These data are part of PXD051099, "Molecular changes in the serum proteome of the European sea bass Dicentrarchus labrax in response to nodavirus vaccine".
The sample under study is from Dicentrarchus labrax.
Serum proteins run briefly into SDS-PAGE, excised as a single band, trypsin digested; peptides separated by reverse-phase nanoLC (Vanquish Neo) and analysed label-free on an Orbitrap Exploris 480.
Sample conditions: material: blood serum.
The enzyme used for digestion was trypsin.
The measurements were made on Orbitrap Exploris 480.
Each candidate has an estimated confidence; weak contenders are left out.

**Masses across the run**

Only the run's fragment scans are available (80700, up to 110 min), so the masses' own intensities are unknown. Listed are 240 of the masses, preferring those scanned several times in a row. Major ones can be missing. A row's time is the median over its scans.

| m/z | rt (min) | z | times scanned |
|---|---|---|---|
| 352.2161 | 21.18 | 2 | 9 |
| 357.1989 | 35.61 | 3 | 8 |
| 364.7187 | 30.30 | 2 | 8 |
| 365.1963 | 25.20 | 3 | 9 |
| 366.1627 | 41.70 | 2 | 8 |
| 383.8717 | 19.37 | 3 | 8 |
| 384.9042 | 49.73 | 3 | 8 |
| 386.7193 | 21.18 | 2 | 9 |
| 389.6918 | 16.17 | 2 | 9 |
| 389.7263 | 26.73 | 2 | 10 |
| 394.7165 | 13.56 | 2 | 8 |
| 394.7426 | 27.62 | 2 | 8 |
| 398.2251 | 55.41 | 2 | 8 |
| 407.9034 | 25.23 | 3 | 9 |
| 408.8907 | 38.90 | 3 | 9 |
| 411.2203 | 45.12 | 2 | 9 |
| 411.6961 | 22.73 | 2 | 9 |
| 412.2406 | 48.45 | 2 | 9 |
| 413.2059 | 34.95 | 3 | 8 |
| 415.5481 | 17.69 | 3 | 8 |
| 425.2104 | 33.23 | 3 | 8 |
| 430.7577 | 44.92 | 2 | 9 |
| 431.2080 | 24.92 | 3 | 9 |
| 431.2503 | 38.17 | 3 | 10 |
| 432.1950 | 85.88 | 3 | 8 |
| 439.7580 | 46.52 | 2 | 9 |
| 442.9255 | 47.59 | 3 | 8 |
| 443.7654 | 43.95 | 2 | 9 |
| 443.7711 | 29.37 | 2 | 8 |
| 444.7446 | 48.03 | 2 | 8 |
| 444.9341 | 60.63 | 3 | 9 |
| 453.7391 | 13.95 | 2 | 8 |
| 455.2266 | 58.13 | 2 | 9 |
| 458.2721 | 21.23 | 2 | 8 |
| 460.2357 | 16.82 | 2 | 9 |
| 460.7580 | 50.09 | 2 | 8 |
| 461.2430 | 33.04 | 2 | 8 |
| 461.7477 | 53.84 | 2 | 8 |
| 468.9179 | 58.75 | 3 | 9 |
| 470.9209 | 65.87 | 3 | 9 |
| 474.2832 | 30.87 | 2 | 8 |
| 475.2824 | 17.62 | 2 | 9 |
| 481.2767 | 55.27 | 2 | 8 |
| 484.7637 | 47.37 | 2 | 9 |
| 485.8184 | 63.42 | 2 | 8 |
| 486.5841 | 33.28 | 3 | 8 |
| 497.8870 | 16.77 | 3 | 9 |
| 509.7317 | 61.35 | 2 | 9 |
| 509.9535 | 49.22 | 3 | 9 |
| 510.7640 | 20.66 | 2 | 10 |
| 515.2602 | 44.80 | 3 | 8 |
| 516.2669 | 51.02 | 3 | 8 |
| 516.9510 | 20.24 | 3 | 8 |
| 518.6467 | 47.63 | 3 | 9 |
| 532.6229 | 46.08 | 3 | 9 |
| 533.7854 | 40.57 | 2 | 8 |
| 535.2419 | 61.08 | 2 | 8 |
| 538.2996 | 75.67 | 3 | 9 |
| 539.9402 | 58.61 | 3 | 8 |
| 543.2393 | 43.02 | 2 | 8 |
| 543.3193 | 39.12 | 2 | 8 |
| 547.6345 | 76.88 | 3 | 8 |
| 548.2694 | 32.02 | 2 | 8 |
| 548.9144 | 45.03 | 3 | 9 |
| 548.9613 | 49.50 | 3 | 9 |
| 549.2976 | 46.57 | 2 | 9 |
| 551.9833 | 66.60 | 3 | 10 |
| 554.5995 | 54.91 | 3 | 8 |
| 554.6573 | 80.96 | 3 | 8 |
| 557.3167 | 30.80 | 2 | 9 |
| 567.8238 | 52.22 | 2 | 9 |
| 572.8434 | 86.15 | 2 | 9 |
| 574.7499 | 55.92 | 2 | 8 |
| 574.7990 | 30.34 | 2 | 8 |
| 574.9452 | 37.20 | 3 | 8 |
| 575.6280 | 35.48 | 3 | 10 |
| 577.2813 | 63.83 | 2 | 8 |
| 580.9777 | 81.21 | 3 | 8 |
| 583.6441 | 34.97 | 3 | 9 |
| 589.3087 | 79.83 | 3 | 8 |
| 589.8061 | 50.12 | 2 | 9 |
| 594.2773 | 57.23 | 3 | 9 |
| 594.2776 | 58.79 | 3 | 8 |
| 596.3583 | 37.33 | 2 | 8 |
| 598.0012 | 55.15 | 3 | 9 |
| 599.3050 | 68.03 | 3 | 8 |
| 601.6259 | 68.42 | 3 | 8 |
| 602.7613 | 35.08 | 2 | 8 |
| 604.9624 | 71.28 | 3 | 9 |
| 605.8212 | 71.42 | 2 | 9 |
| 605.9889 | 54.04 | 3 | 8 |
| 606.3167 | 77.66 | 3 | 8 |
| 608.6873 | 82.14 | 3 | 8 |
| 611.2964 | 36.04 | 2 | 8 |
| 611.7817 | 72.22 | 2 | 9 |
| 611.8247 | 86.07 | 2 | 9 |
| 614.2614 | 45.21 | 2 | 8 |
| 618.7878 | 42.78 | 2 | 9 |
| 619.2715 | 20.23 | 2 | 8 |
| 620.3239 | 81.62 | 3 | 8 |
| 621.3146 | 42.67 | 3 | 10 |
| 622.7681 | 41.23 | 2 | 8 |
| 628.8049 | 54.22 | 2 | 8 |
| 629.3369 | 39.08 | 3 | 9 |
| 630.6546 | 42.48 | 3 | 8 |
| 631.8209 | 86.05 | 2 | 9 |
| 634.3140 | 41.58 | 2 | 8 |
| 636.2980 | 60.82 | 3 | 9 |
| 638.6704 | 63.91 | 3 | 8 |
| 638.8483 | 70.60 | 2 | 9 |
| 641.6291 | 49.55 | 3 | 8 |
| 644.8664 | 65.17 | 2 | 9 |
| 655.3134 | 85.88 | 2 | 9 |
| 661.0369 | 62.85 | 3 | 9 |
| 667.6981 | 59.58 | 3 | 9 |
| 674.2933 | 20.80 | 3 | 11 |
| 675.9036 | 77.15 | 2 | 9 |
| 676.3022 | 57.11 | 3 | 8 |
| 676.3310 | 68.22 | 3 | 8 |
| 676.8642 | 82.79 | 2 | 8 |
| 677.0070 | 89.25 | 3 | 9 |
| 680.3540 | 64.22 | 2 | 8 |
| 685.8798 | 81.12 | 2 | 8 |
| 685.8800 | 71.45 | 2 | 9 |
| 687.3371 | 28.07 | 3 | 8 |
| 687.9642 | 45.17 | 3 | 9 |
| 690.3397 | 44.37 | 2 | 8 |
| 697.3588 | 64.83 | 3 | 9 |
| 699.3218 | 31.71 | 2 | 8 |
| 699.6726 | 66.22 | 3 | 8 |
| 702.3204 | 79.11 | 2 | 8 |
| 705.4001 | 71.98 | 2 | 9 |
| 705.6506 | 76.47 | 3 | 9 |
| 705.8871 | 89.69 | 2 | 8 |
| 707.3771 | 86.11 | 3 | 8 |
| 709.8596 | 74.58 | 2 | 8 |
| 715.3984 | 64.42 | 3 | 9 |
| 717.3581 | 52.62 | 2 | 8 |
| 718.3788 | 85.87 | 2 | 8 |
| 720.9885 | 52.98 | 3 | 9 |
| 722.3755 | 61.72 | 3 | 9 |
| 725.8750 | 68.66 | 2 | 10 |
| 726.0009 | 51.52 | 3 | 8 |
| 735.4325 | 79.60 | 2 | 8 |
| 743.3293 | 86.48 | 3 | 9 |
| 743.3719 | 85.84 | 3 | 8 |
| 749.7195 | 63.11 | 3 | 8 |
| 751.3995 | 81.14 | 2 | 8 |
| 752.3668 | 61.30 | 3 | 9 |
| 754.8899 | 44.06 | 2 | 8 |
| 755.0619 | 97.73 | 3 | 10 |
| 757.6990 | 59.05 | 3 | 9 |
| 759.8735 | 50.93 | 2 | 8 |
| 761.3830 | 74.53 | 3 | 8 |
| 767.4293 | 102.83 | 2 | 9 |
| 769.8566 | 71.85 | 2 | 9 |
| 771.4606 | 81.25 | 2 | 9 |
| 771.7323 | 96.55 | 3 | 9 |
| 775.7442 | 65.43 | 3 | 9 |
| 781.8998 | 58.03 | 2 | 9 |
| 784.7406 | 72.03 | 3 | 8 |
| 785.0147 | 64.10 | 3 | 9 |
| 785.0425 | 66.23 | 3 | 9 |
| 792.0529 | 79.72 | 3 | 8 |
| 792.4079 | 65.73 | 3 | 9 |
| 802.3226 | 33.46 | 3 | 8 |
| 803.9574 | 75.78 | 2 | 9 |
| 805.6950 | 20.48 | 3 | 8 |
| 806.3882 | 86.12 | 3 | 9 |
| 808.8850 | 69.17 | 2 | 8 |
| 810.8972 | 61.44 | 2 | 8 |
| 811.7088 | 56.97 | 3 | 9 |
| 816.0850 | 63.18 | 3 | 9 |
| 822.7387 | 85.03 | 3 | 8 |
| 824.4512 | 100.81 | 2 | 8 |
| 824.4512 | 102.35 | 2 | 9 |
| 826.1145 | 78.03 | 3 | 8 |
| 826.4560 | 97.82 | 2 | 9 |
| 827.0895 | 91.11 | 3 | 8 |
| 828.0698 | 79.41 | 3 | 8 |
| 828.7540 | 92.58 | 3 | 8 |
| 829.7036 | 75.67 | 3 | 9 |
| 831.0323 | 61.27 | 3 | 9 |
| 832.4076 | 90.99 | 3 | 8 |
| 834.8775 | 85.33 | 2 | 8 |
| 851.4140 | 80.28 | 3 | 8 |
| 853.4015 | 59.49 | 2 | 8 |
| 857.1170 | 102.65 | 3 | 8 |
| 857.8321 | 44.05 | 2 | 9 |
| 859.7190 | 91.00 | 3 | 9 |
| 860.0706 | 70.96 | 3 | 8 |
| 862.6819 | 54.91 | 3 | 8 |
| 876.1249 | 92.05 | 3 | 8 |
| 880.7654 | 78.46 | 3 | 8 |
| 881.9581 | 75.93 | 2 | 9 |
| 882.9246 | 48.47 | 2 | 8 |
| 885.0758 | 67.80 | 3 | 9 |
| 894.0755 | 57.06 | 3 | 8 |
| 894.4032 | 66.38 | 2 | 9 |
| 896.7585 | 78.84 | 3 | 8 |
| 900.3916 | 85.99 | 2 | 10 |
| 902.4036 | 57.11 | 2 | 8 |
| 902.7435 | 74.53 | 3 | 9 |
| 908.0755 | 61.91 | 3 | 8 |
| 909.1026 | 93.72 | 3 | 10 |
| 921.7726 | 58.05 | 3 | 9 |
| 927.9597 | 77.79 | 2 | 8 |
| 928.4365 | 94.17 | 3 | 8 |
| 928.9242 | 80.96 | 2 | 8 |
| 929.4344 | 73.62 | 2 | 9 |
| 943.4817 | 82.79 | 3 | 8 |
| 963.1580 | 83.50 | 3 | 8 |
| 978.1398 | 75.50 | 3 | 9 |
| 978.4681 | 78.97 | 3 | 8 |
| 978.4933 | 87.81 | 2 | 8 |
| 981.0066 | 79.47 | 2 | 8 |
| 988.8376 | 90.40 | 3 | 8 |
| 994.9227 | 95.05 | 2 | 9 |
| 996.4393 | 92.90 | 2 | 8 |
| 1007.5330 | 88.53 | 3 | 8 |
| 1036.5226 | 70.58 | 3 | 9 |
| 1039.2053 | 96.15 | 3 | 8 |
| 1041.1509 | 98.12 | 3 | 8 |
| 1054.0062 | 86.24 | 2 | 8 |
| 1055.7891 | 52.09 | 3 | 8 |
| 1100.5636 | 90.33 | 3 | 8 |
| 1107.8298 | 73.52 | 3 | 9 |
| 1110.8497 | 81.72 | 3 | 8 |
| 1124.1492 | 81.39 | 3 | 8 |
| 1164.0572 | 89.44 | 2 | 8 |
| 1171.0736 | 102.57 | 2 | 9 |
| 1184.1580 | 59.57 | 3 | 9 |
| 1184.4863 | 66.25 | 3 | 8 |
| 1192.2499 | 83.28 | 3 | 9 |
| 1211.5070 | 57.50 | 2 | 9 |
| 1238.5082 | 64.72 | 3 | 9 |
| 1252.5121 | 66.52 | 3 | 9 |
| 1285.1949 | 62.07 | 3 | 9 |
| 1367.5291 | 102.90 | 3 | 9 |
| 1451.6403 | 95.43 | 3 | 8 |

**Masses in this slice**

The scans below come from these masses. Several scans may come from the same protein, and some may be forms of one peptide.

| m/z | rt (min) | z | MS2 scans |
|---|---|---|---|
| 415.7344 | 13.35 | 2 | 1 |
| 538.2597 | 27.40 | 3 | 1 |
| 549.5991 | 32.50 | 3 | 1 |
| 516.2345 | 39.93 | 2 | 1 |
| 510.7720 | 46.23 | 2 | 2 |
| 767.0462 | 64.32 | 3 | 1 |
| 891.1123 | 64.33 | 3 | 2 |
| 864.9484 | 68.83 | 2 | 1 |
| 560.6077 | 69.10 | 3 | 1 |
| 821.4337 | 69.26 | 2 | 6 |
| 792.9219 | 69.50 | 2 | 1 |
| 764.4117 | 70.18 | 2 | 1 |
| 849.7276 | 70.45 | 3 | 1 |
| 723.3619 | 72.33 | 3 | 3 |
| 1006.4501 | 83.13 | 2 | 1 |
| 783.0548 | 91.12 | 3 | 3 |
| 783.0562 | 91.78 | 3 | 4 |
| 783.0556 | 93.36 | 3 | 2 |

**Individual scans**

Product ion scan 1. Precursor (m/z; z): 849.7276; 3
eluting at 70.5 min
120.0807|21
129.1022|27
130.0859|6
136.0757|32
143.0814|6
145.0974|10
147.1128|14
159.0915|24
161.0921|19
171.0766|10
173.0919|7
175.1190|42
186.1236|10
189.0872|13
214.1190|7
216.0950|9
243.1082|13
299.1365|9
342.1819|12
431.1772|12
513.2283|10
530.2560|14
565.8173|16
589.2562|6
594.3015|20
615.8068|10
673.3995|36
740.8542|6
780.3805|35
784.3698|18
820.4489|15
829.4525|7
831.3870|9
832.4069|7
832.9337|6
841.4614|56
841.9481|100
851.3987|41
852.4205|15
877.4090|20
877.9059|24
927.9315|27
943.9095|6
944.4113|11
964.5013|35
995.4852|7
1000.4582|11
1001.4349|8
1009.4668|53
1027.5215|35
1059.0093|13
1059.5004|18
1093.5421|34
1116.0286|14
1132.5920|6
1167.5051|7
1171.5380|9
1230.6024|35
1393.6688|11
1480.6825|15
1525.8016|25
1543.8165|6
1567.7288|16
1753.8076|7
Rank 1: TSQNVYTWSSYHELAWYQQR
Match confidence: 0.99
From: Ig-like domain-containing protein (A0A8C4DZ60)
Fragment annotation:
ion	m/z
y15 2+	1009.4668
y1	175.1190
y9	1230.6024
y7	964.5013
y5	780.3805
y8	1093.5421
imm Y	136.0757
y14 2+	927.9315
y13 2+ isotope	877.9059
imm W	159.0915
y13 2+	877.4090
y4	594.3015
a2	161.0921
y12 2+	784.3698
y12	1567.7288
y17 2+	1116.0286
b5	530.2560
int. QN	243.1082
b2	189.0872
y16 2+	1059.0093
y10	1393.6688
y15-H2O 2+	1000.4582
y9 2+	615.8068
b5-NH3	513.2283
b2-H2O	171.0766
int. NV-CO	186.1236
y18-NH3 2+	1171.5380
b3-H2O	299.1365
y13	1753.8076
int. NV	214.1190
y11 2+	740.8542

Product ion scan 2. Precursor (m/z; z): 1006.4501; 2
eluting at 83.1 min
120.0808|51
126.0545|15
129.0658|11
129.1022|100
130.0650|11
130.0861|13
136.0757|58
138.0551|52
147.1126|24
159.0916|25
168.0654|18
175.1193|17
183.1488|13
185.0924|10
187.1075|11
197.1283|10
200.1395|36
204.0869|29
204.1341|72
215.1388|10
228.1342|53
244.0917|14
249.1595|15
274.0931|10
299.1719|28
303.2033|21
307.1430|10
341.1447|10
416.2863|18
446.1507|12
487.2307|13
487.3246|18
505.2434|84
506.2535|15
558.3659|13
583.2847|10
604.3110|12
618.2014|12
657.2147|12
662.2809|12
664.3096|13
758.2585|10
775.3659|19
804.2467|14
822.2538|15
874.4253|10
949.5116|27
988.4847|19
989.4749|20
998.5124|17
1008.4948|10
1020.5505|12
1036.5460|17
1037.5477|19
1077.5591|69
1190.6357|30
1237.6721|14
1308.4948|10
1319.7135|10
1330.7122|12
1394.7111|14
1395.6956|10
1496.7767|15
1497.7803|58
Rank 1: AGDSDGDGM(ox)IGADEFAALVKG
Match confidence: 0.99
From: Parvalbumin (LOC127373137, A0A8P4KNJ2)
Fragment annotation:
ion	m/z
y2	204.1341
y11	1077.5591
imm F	120.0808
y12	1190.6357
y9	949.5116
y3	303.2033
y16-NH3 2+	775.3659
y5	487.3246
y4	416.2863
b9	822.2538
b3	244.0917
y14	1394.7111
b9-H2O	804.2467
y6	558.3659
y10	1020.5505
b5	446.1507
b8-H2O	657.2147
b7	618.2014
y2-NH3	187.1075
b2	129.0658
b9-CH4SO	758.2585

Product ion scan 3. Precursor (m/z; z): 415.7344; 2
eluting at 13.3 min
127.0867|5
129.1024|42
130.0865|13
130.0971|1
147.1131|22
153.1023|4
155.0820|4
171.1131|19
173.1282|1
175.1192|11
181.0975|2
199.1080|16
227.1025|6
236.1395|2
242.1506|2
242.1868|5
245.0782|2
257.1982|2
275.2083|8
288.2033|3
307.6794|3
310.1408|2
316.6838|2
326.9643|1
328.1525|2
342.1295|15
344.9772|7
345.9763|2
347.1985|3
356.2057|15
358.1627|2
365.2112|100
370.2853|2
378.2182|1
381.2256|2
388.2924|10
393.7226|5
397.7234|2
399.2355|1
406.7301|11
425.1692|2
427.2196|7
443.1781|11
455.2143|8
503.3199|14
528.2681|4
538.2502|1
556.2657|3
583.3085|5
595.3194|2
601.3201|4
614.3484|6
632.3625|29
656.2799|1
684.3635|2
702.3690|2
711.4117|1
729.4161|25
Rank 1: TPEDIKK
Match confidence: 0.99
From: Parvalbumin (LOC127373137, A0A8P4KNJ2)
Fragment annotation:
ion	m/z
y6 2+	365.2112
y1-H2O	129.1024
y5	632.3625
y6	729.4161
y1	147.1131
a2	171.1131
b2	199.1080
y6-H2O 2+	356.2057
int. PED	342.1295
y4	503.3199
y1-NH3	130.0865
b4	443.1781
parent-H2O 2+	406.7301
y3	388.2924
int. PEDI	455.2143
y2	275.2083
y5-H2O	614.3484
int. PE	227.1025
int. PEDIK	583.3085
int. IK	242.1868
a5	528.2681
y5-H2O 2+	307.6794
b5	556.2657
int. ED	245.0782
b4-H2O	425.1692
b6	684.3635
int. EDI	358.1627
y2-H2O	257.1982
b2-H2O	181.0975
y5 2+	316.6838
b3	328.1525
b3-H2O	310.1408
y6-H2O	711.4117
b5-H2O	538.2502

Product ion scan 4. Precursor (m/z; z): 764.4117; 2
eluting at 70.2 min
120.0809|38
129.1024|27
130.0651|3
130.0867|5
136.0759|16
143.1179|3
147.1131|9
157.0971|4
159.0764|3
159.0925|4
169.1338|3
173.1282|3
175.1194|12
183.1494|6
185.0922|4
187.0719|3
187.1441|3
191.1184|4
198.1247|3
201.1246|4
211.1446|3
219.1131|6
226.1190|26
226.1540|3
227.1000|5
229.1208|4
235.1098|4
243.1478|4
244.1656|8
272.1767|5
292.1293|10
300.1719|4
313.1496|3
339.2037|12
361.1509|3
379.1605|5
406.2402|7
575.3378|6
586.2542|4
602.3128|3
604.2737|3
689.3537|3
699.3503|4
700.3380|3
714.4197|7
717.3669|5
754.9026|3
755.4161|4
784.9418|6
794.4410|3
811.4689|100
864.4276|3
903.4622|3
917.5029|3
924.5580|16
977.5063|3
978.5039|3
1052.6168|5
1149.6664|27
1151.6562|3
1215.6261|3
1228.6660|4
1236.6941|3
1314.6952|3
Rank 1: SGFSPQLPPIETVR
Match confidence: 0.99
From: Alpha-2-macroglobulin (A0A8P4K7D0)
Fragment annotation:
ion	m/z
y7	811.4689
imm F	120.0809
y10	1149.6664
int. PQ	226.1190
y8	924.5580
int. PQL	339.2037
y1	175.1194
b3	292.1293
y7 2+	406.2402
y6	714.4197
int. LP-CO	183.1494
y10 2+	575.3378
b4	379.1605
b7	717.3669
y9	1052.6168
b7-H2O	699.3503
int. TV	201.1246
parent-H2O 2+	755.4161
int. SP-CO	157.0971
b6-H2O	586.2542
int. FS	235.1098
int. SP	185.0922
int. LP	211.1446
b4-H2O	361.1509
int. SPQ	313.1496
y7-NH3	794.4410
b7-NH3	700.3380
b6	604.2737
y11	1236.6941
int. TV-CO	173.1282
int. PQ-CO	198.1247

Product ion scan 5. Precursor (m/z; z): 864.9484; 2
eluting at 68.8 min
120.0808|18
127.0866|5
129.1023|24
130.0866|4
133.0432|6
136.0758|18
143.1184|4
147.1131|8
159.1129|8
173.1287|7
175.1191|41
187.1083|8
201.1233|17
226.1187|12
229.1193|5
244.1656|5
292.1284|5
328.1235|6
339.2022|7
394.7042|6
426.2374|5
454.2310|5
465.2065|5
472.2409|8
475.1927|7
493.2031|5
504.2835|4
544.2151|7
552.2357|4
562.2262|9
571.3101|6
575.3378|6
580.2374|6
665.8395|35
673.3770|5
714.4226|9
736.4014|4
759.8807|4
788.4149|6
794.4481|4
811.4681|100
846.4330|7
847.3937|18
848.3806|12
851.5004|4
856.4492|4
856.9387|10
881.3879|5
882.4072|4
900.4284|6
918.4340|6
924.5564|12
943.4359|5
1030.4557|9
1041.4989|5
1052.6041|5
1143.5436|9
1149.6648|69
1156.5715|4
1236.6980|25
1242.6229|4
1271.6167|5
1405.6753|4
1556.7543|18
Against scan 4, the neutral mass is about 201.07 Da heavier. Shared peaks include scan 4's y1, y6, y7, y8, y9, y10, y10 2+ and y11. Shifted by that mass: scan 4's b3 to 493.2031 (b6 here), b4 to 580.2374 (b7 here), b7 to 918.4340 (b10 here).
Rank 1: SGGSGFSPQLPPIETVR
Match confidence: 0.99
From: Alpha-2-macroglobulin (A0A8P4K7D0)
Fragment annotation:
ion	m/z
y7	811.4681
y10	1149.6648
y1	175.1191
y11	1236.6980
imm F	120.0808
int. TV	201.1233
int. PQ	226.1187
y8	924.5564
y6	714.4226
b7-H2O	562.2262
int. PQL	339.2022
b6-H2O	475.1927
int. TV-CO	173.1287
b10	918.4340
b10-H2O	900.4284
y10 2+	575.3378
b7	580.2374
b5-H2O	328.1235
a6	465.2065
int. SGF	292.1284
y9	1052.6041
int. SPQL	426.2374
b6	493.2031
y7-NH3	794.4481
y4	504.2835
parent-NH3 2+	856.4492

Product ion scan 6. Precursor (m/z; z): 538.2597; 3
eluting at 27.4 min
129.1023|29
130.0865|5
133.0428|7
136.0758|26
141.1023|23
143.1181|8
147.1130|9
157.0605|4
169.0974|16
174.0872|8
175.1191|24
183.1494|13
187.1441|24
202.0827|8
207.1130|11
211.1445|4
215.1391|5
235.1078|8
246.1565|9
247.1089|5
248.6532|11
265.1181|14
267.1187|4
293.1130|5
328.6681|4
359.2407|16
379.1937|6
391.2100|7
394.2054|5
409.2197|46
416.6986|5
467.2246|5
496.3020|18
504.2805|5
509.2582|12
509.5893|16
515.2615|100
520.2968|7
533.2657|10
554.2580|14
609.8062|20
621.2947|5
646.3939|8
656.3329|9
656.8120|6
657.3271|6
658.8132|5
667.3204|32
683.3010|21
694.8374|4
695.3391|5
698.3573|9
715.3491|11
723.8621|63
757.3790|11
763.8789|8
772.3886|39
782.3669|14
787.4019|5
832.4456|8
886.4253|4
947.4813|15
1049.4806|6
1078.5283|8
Rank 1: NSVAYMDGESGNLKK
Match confidence: 0.90
From: Collagen, type I, alpha 2 (A0A8C4H4U5)
Fragment annotation:
ion	m/z
y1-H2O	129.1023
imm Y	136.0758
y9	947.4813
y1	147.1130
y8	832.4456
y10	1078.5283
a2	174.0872
y6	646.3939
b2	202.0827
y12 2+	656.8120
y11 2+	621.2947
y1-NH3	130.0865

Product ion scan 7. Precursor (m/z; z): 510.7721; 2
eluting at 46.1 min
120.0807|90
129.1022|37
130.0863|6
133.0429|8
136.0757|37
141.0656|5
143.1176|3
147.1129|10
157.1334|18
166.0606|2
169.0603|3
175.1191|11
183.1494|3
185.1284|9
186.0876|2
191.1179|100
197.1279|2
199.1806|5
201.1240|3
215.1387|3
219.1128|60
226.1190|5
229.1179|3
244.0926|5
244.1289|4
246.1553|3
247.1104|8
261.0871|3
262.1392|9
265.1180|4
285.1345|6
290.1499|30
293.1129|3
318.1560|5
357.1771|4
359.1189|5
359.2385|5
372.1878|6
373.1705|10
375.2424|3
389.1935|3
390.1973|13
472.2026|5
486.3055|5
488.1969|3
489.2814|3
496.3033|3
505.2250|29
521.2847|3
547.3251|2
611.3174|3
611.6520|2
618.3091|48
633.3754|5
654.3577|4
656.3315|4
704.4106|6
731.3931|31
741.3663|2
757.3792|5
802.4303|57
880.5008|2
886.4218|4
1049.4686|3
Rank 1: AFAIIDQDK
Match confidence: 0.99
From: Parvalbumin (LOC127373137, A0A8P4KNJ2)
Fragment annotation:
ion	m/z
a2	191.1179
imm F	120.0807
b2	219.1128
y7	802.4303
y5	618.3091
y1-H2O	129.1022
y6	731.3931
b3	290.1499
y4	505.2250
int. AI-CO	157.1334
y3	390.1973
y1	147.1129
y3-NH3	373.1705
y2	262.1392
int. AI	185.1284
y3-H2O	372.1878
y1-NH3	130.0863
int. DQ	244.0926
int. DQD	359.1189
int. IDQD	472.2026
int. IDQ	357.1771
y2-H2O	244.1289
y4-NH3	488.1969
int. ID	229.1179
int. ID-CO	201.1240

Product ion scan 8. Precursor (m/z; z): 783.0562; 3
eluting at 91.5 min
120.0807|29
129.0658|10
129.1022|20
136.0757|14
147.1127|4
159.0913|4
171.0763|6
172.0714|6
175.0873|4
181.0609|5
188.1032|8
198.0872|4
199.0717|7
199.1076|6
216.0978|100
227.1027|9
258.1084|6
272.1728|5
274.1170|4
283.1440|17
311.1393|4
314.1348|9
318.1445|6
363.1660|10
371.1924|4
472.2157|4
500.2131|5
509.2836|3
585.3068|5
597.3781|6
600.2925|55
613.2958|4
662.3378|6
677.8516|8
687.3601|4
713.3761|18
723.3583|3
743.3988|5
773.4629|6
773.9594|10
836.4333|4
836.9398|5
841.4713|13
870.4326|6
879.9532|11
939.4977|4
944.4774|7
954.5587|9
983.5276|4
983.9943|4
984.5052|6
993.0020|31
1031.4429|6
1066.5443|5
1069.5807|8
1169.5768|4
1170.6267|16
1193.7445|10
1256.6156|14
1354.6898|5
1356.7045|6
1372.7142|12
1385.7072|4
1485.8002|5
Rank 1: unassigned

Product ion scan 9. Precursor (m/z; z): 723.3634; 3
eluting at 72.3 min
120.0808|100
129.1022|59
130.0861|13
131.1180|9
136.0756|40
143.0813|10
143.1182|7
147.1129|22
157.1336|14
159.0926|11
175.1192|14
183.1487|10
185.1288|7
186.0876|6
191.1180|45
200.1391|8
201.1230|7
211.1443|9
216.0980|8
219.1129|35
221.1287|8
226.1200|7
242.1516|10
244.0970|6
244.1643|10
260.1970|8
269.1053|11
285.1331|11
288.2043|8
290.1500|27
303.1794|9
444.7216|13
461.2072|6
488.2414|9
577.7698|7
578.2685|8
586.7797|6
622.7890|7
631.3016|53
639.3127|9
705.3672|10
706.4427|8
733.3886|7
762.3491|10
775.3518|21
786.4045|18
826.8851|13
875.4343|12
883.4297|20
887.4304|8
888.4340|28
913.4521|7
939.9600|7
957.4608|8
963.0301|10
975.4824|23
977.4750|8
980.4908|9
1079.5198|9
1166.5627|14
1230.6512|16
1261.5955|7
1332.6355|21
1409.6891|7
Compared with scan 7, this peptide measures about 1147.54 Da heavier. Shared peaks include scan 7's b2, b3 and y1. Shifted by that mass: scan 7's y2 to 1409.6891 (y12 here).
Rank 1: AFAIIDQDKSGFIEEDELK
Match confidence: 0.99
From: Parvalbumin (LOC127373137, A0A8P4KNJ2)
Fragment annotation:
ion	m/z
imm F	120.0808
y1-H2O	129.1022
a2	191.1180
b2	219.1129
b3	290.1500
y17 2+	975.4824
y1	147.1129
y15 2+	883.4297
y10	1166.5627
y14 2+	826.8851
y1-NH3	130.0861
y7	875.4343
y6	762.3491
y9	1079.5198
y11-NH3 2+	639.3127
y2	260.1970
y12	1409.6891
y16 2+	939.9600

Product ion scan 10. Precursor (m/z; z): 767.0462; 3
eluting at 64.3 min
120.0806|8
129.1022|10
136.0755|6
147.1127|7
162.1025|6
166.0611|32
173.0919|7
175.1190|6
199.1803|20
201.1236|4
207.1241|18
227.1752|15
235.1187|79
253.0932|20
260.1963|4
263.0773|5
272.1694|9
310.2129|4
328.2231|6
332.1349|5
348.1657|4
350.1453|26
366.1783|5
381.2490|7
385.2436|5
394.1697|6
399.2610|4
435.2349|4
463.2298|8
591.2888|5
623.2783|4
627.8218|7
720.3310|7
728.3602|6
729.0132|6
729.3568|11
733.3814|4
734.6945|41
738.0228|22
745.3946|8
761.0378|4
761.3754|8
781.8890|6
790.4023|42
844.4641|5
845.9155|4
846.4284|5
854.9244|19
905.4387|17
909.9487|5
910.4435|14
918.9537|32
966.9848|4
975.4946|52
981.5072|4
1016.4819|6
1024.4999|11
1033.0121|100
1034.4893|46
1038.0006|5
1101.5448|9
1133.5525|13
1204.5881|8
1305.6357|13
Rank 1: PHDIQEPVEC(cam)LHVWMRPR
Match confidence: 0.99
From: Alpha-2-macroglobulin (A0A8P4K7D0)
Fragment annotation:
ion	m/z
y16 2+	1033.0121
b2	235.1187
y15 2+	975.4946
y12 2+	790.4023
y17 3+	734.6945
y14 2+	918.9537
b3	350.1453
int. HD	253.0932
y13 2+	854.9244
a2	207.1241
y14-NH3 2+	910.4435
y16-NH3 2+	1024.4999
y17 2+	1101.5448
y2	272.1694
parent-NH3 3+	761.3754
y5	745.3946
b4	463.2298
y9 2+	627.8218
b6	720.3310
y12-NH3 2+	781.8890
y5-NH3	728.3602
y1	175.1190
y14-H2O 2+	909.9487
int. HDI	366.1783
b5	591.2888
b3-H2O	332.1349
y6	844.4641
y15-NH3 2+	966.9848
y13-H2O 2+	845.9155
a4	435.2349
parent-H2O 3+	761.0378

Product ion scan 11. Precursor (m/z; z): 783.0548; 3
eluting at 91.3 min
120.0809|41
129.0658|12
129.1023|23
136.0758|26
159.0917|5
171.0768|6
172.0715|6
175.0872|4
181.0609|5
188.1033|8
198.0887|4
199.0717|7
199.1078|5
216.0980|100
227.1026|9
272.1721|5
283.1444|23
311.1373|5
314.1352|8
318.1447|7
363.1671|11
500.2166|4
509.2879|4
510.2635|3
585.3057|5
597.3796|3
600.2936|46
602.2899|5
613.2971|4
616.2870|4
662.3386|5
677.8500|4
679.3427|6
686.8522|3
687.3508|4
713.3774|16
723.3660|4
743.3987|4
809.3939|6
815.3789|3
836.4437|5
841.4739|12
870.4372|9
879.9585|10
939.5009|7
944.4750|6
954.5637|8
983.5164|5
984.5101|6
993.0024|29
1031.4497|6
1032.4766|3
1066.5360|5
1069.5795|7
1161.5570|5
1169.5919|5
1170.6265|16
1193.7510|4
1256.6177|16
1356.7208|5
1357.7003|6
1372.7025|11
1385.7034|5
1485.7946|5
Rank 1: none found

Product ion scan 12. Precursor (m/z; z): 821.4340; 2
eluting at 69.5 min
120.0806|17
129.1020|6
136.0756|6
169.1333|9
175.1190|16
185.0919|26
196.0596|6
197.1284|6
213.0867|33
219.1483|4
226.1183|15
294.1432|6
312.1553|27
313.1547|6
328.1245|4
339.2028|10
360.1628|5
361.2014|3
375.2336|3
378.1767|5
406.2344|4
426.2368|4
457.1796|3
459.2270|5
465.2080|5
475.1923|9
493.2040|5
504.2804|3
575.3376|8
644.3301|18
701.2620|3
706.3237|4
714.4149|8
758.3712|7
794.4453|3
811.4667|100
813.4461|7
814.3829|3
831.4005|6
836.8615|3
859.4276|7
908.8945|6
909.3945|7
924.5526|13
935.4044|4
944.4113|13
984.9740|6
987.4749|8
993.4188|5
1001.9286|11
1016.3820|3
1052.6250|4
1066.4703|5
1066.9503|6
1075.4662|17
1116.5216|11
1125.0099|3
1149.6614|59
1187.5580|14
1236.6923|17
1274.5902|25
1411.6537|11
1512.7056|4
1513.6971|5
Compared with scan 5, the neutral mass is about 87.03 Da lighter. Shared peaks include scan 5's y1, y4, y6, y7, y8, y10, y10 2+ and y11. Shifted by that mass: scan 5's b7 to 493.2040 (b6 here), b10 to 831.4005 (b9 here).
Rank 1: GGSGFSPQLPPIETVR
Match confidence: 0.99
From: Alpha-2-macroglobulin (A0A8P4K7D0)
Fragment annotation:
ion	m/z
y7	811.4667
y10	1149.6614
imm F	120.0806
y11	1236.6923
y1	175.1190
y8	924.5526
int. PQL	339.2028
b6-H2O	475.1923
y10 2+	575.3376
y6	714.4149
b9	831.4005
a6	465.2080
b6	493.2040
int. SPQL	426.2368
y7-NH3	794.4453
y4	504.2804
y3	375.2336
Likely co-fragmented peptide: DPVFDAGSC(cam)THSAEQTNPWWR/3 at m/z 821.03, with b2 213.0867, b3 312.1553, y2 361.2014, b4 459.2270, y4 644.3301, y5 758.3712, y7 987.4749, y8 1116.5216, y9 1187.5580, y10 1274.5902, y11 1411.6537, y12 1512.7056

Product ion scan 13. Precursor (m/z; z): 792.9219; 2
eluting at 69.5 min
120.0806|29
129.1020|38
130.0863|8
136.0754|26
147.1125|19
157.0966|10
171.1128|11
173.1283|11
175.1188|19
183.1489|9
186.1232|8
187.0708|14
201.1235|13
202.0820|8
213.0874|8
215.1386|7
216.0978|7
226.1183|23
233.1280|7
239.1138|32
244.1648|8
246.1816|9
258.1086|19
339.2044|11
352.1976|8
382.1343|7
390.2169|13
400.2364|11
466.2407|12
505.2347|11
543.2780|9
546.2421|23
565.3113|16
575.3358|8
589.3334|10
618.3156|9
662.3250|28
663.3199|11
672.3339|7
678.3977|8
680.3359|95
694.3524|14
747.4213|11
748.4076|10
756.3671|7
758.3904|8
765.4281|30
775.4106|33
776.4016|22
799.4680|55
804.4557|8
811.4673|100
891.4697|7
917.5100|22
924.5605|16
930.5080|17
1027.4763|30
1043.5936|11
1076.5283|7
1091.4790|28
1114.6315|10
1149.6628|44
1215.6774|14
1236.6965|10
Compared with scan 4, the neutral mass is about 57.02 Da heavier. Shared peaks include that scan's y1, y7, y10, y10 2+ and y11.
Rank 1: GSGFSPQLPPIETVR
Match confidence: 0.90
From: Alpha-2-macroglobulin (A0A8P4K7D0)
Fragment annotation:
ion	m/z
y7	811.4673
y10	1149.6628
imm F	120.0806
y1	175.1188
int. PQL	339.2044
y11	1236.6965
y10 2+	575.3358
b3	202.0820
b8-H2O	756.3671

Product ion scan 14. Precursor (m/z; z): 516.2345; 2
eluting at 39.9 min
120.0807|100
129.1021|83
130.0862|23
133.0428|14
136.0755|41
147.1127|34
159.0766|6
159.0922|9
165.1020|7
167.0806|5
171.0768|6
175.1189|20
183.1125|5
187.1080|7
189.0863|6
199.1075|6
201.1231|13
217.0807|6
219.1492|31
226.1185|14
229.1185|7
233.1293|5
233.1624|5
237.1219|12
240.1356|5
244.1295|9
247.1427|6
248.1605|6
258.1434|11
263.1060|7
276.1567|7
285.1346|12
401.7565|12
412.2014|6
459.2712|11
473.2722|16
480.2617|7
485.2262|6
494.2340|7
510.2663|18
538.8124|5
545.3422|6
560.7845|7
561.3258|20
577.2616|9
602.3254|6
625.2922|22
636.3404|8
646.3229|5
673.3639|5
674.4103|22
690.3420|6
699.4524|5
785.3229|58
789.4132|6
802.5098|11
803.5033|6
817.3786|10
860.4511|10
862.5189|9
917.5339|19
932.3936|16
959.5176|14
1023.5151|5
Rank 1: VFC(cam)DFSTR
Match confidence: 0.99
From: Collagen, type I, alpha 2 (A0A8C4H4U5)
Fragment annotation:
ion	m/z
imm F	120.0807
y6	785.3229
a2	219.1492
y5	625.2922
y1	175.1189
y4	510.2663
y7	932.3936
imm C(cam)	133.0428
b2	247.1427

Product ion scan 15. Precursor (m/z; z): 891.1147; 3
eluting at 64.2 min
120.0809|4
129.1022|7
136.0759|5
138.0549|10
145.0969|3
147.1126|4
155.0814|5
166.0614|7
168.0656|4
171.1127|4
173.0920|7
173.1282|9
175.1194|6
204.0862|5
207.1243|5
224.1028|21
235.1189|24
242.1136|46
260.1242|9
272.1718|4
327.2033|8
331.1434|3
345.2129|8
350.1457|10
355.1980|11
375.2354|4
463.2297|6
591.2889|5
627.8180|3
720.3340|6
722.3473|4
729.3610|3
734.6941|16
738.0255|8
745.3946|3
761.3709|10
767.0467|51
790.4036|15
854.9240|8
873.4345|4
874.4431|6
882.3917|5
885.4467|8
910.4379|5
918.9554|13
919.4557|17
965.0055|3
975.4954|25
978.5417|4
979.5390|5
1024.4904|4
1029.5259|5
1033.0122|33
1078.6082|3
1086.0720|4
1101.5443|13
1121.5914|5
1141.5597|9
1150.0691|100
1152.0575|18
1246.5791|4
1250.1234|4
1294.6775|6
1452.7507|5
Against scan 10, this peptide measures about 372.21 Da heavier. Recurring here: that scan's y5, y9 2+, y12 2+, y13 2+, y14 2+, y15 2+, y16 2+ and y17 2+. Moved by the same mass: scan 10's b3 to 722.3473 (b7 here).
Rank 1: ATSIPHDIQEPVEC(cam)LHVWMRPR
Match confidence: 0.99
From: Alpha-2-macroglobulin (A0A8P4K7D0)
Fragment annotation:
ion	m/z
y18 2+	1150.0691
b3-H2O	242.1136
y16 2+	1033.0122
y15 2+	975.4954
int. PH	235.1189
y14 2+ isotope	919.4557
y12 2+	790.4036
y14 2+	918.9554
y17 2+	1101.5443
b4-H2O	355.1980
int. PHD	350.1457
b3	260.1242
y18-NH3 2+	1141.5597
y13 2+	854.9240
b2	173.0920
int. PHDIQE	720.3340
y1	175.1194
int. IPHD	463.2297
b2-H2O	155.0814
int. PHDIQ	591.2889
int. PH-CO	207.1243
y14-NH3 2+	910.4379
y2	272.1718
y16-NH3 2+	1024.4904
y20 2+	1250.1234
b7	722.3473
y9 2+	627.8180
y5	745.3946
a2	145.0969

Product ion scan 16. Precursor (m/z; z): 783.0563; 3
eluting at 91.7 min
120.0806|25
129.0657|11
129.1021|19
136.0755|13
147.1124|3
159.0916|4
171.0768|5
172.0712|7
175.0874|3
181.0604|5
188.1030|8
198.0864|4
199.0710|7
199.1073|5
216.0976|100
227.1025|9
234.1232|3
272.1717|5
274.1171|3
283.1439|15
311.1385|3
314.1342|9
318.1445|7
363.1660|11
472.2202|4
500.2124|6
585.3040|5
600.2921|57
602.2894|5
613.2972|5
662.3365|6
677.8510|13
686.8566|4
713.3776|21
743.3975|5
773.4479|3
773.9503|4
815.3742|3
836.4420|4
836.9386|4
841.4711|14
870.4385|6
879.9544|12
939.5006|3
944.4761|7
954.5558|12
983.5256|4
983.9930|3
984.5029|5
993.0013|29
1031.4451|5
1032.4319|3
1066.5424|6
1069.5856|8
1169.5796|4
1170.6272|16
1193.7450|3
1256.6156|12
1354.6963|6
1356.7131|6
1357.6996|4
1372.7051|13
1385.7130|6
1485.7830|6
Rank 1: none found

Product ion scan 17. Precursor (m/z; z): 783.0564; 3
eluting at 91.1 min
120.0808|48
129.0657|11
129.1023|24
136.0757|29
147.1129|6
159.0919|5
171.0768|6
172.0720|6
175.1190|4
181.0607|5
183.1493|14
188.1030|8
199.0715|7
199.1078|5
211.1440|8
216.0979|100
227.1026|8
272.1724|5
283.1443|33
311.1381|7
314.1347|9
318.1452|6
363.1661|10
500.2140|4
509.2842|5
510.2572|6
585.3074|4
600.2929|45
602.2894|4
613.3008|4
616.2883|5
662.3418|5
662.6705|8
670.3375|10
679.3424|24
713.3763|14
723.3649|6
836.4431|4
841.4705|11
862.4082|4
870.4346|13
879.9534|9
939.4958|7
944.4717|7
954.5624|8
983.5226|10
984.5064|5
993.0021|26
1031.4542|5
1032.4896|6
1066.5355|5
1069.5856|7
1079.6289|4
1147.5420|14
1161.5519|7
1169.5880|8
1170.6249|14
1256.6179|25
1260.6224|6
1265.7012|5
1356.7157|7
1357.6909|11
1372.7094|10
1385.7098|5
Rank 1: unknown

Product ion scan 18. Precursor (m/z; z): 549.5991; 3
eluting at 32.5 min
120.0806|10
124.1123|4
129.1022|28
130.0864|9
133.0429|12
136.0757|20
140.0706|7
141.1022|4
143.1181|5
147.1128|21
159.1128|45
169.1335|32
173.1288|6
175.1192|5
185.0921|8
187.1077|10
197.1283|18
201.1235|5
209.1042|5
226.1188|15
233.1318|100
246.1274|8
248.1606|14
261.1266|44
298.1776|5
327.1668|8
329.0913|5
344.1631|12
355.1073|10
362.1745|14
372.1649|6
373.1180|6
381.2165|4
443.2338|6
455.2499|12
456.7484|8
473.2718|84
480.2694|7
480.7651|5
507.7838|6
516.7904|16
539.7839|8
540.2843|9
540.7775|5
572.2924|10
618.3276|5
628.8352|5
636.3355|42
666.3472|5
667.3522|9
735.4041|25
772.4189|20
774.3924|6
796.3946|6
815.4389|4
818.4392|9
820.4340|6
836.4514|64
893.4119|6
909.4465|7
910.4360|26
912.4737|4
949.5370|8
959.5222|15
Rank 1: ETC(cam)IYAHPESIAQK
Match confidence: 0.90
From: Collagen, type I, alpha 2 (A0A8C4H4U5)
Fragment annotation:
ion	m/z
y1-H2O	129.1022
y1	147.1128
y7	772.4189
imm Y	136.0757
imm C(cam)	133.0429
y10 2+	572.2924
y1-NH3	130.0864
b3-H2O	373.1180
y11 2+	628.8352
Likely co-fragmented peptide: M(ox)LTVYPQTK/2 at m/z 548.79, with y2 248.1606, b2 261.1266, b3 362.1745, y4 473.2718, y5 636.3355, y6 735.4041, y7 836.4514, y8 949.5370

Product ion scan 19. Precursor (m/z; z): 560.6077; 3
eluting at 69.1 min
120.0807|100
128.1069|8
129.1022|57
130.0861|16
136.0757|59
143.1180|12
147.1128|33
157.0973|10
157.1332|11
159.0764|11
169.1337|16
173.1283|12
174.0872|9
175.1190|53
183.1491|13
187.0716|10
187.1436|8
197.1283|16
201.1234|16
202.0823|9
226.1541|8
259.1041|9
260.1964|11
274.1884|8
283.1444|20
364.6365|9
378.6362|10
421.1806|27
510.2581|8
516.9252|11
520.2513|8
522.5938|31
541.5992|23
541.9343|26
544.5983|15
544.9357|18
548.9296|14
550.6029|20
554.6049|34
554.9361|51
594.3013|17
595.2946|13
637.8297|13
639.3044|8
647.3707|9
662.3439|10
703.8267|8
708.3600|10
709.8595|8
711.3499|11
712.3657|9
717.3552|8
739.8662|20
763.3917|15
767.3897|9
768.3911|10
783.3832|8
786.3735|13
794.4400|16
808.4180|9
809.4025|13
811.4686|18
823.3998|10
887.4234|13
Rank 1: GGSGFSPQLPPIETVR with a calcium ion in place of two protons (+37.947 Da) (unlocalised)
Match confidence: 0.35
From: Alpha-2-macroglobulin (A0A8P4K7D0), if the peptide is right
Fragment annotation:
ion	m/z
imm F	120.0807
y1	175.1190
parent-NH3 3+	554.9361
parent-H2O 3+	554.6049
y14 3+	522.5938
y15 3+ isotope	541.9343
y15 3+	541.5992
y13 2+	739.8662
y10 2+	594.3013
y11 2+	637.8297
y12 2+	711.3499
a3	174.0872
b4	259.1041
b3	202.0823
y14 2+	783.3832
y2	274.1884

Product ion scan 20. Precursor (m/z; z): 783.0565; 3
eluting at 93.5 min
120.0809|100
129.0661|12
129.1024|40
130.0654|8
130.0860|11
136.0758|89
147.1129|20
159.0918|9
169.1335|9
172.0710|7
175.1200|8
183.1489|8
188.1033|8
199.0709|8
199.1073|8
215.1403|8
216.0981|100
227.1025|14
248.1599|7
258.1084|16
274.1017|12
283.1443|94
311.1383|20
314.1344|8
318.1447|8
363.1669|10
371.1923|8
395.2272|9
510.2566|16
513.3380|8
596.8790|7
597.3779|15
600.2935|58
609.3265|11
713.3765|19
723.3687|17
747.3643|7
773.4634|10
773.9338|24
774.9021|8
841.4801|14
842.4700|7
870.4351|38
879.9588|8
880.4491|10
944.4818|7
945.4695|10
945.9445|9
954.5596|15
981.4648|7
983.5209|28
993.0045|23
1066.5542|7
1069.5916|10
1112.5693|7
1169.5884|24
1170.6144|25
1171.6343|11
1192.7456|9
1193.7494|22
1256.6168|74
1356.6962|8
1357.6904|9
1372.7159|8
Rank 1: KVAPRNGLEIMDGQNDVSEFK
Match confidence: 0.35
Fragment annotation:
ion	m/z
imm F	120.0809
y1-H2O	129.1024
y1	147.1129
y4	510.2566
y1-NH3	130.0860
y5	609.3265

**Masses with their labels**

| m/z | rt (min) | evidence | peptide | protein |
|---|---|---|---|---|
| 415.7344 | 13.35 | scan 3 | TPEDIKK | Parvalbumin (A0A8P4KNJ2) |
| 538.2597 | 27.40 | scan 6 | NSVAYMDGESGNLKK | Collagen, type I, alpha 2 (A0A8C4H4U5) |
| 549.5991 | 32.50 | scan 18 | ETC(cam)IYAHPESIAQK | Collagen, type I, alpha 2 (A0A8C4H4U5) |
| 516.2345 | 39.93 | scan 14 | VFC(cam)DFSTR | Collagen, type I, alpha 2 (A0A8C4H4U5) |
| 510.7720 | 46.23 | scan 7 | AFAIIDQDK | Parvalbumin (A0A8P4KNJ2) |
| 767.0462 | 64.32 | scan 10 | PHDIQEPVEC(cam)LHVWMRPR | Alpha-2-macroglobulin (A0A8P4K7D0) |
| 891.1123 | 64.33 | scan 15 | ATSIPHDIQEPVEC(cam)LHVWMRPR | Alpha-2-macroglobulin (A0A8P4K7D0) |
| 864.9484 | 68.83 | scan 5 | SGGSGFSPQLPPIETVR | Alpha-2-macroglobulin (A0A8P4K7D0) |
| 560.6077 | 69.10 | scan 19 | GGSGFSPQLPPIETVR + a calcium ion in place of two protons (+37.947 Da) (site open) (only a guess) | Alpha-2-macroglobulin (A0A8P4K7D0), if the peptide is right |
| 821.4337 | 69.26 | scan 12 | GGSGFSPQLPPIETVR | Alpha-2-macroglobulin (A0A8P4K7D0) |
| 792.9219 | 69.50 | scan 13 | GSGFSPQLPPIETVR | Alpha-2-macroglobulin (A0A8P4K7D0) |
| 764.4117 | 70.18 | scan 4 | SGFSPQLPPIETVR | Alpha-2-macroglobulin (A0A8P4K7D0) |
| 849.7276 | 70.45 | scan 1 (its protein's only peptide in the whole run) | TSQNVYTWSSYHELAWYQQR | Ig-like domain-containing protein (A0A8C4DZ60) (rests on one peptide) |
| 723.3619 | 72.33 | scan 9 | AFAIIDQDKSGFIEEDELK | Parvalbumin (A0A8P4KNJ2) |
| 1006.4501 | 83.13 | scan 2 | AGDSDGDGM(ox)IGADEFAALVKG | Parvalbumin (A0A8P4KNJ2) |
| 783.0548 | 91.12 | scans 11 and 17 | unlabelled | - |
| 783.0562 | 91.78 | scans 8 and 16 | unlabelled | - |
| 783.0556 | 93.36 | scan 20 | KVAPRNGLEIMDGQNDVSEFK (only a guess) | - |

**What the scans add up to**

- Scans 2, 3, 7 and 9: 4 peptides of Parvalbumin (LOC127373137, A0A8P4KNJ2). These scans cover residues 51-76 and 100-120 of its 120 residues.
- Scans 4, 5, 10, 12, 13 and 15: 6 peptides of Alpha-2-macroglobulin (A0A8P4K7D0). These scans cover residues 631-652 and 716-732 of its 1448 residues. Scan 19 may belong here too.
- Scans 6, 14 and 18: 3 peptides of Collagen, type I, alpha 2 (A0A8C4H4U5). These scans cover residues 1125-1146 and 1206-1220 of its 1298 residues.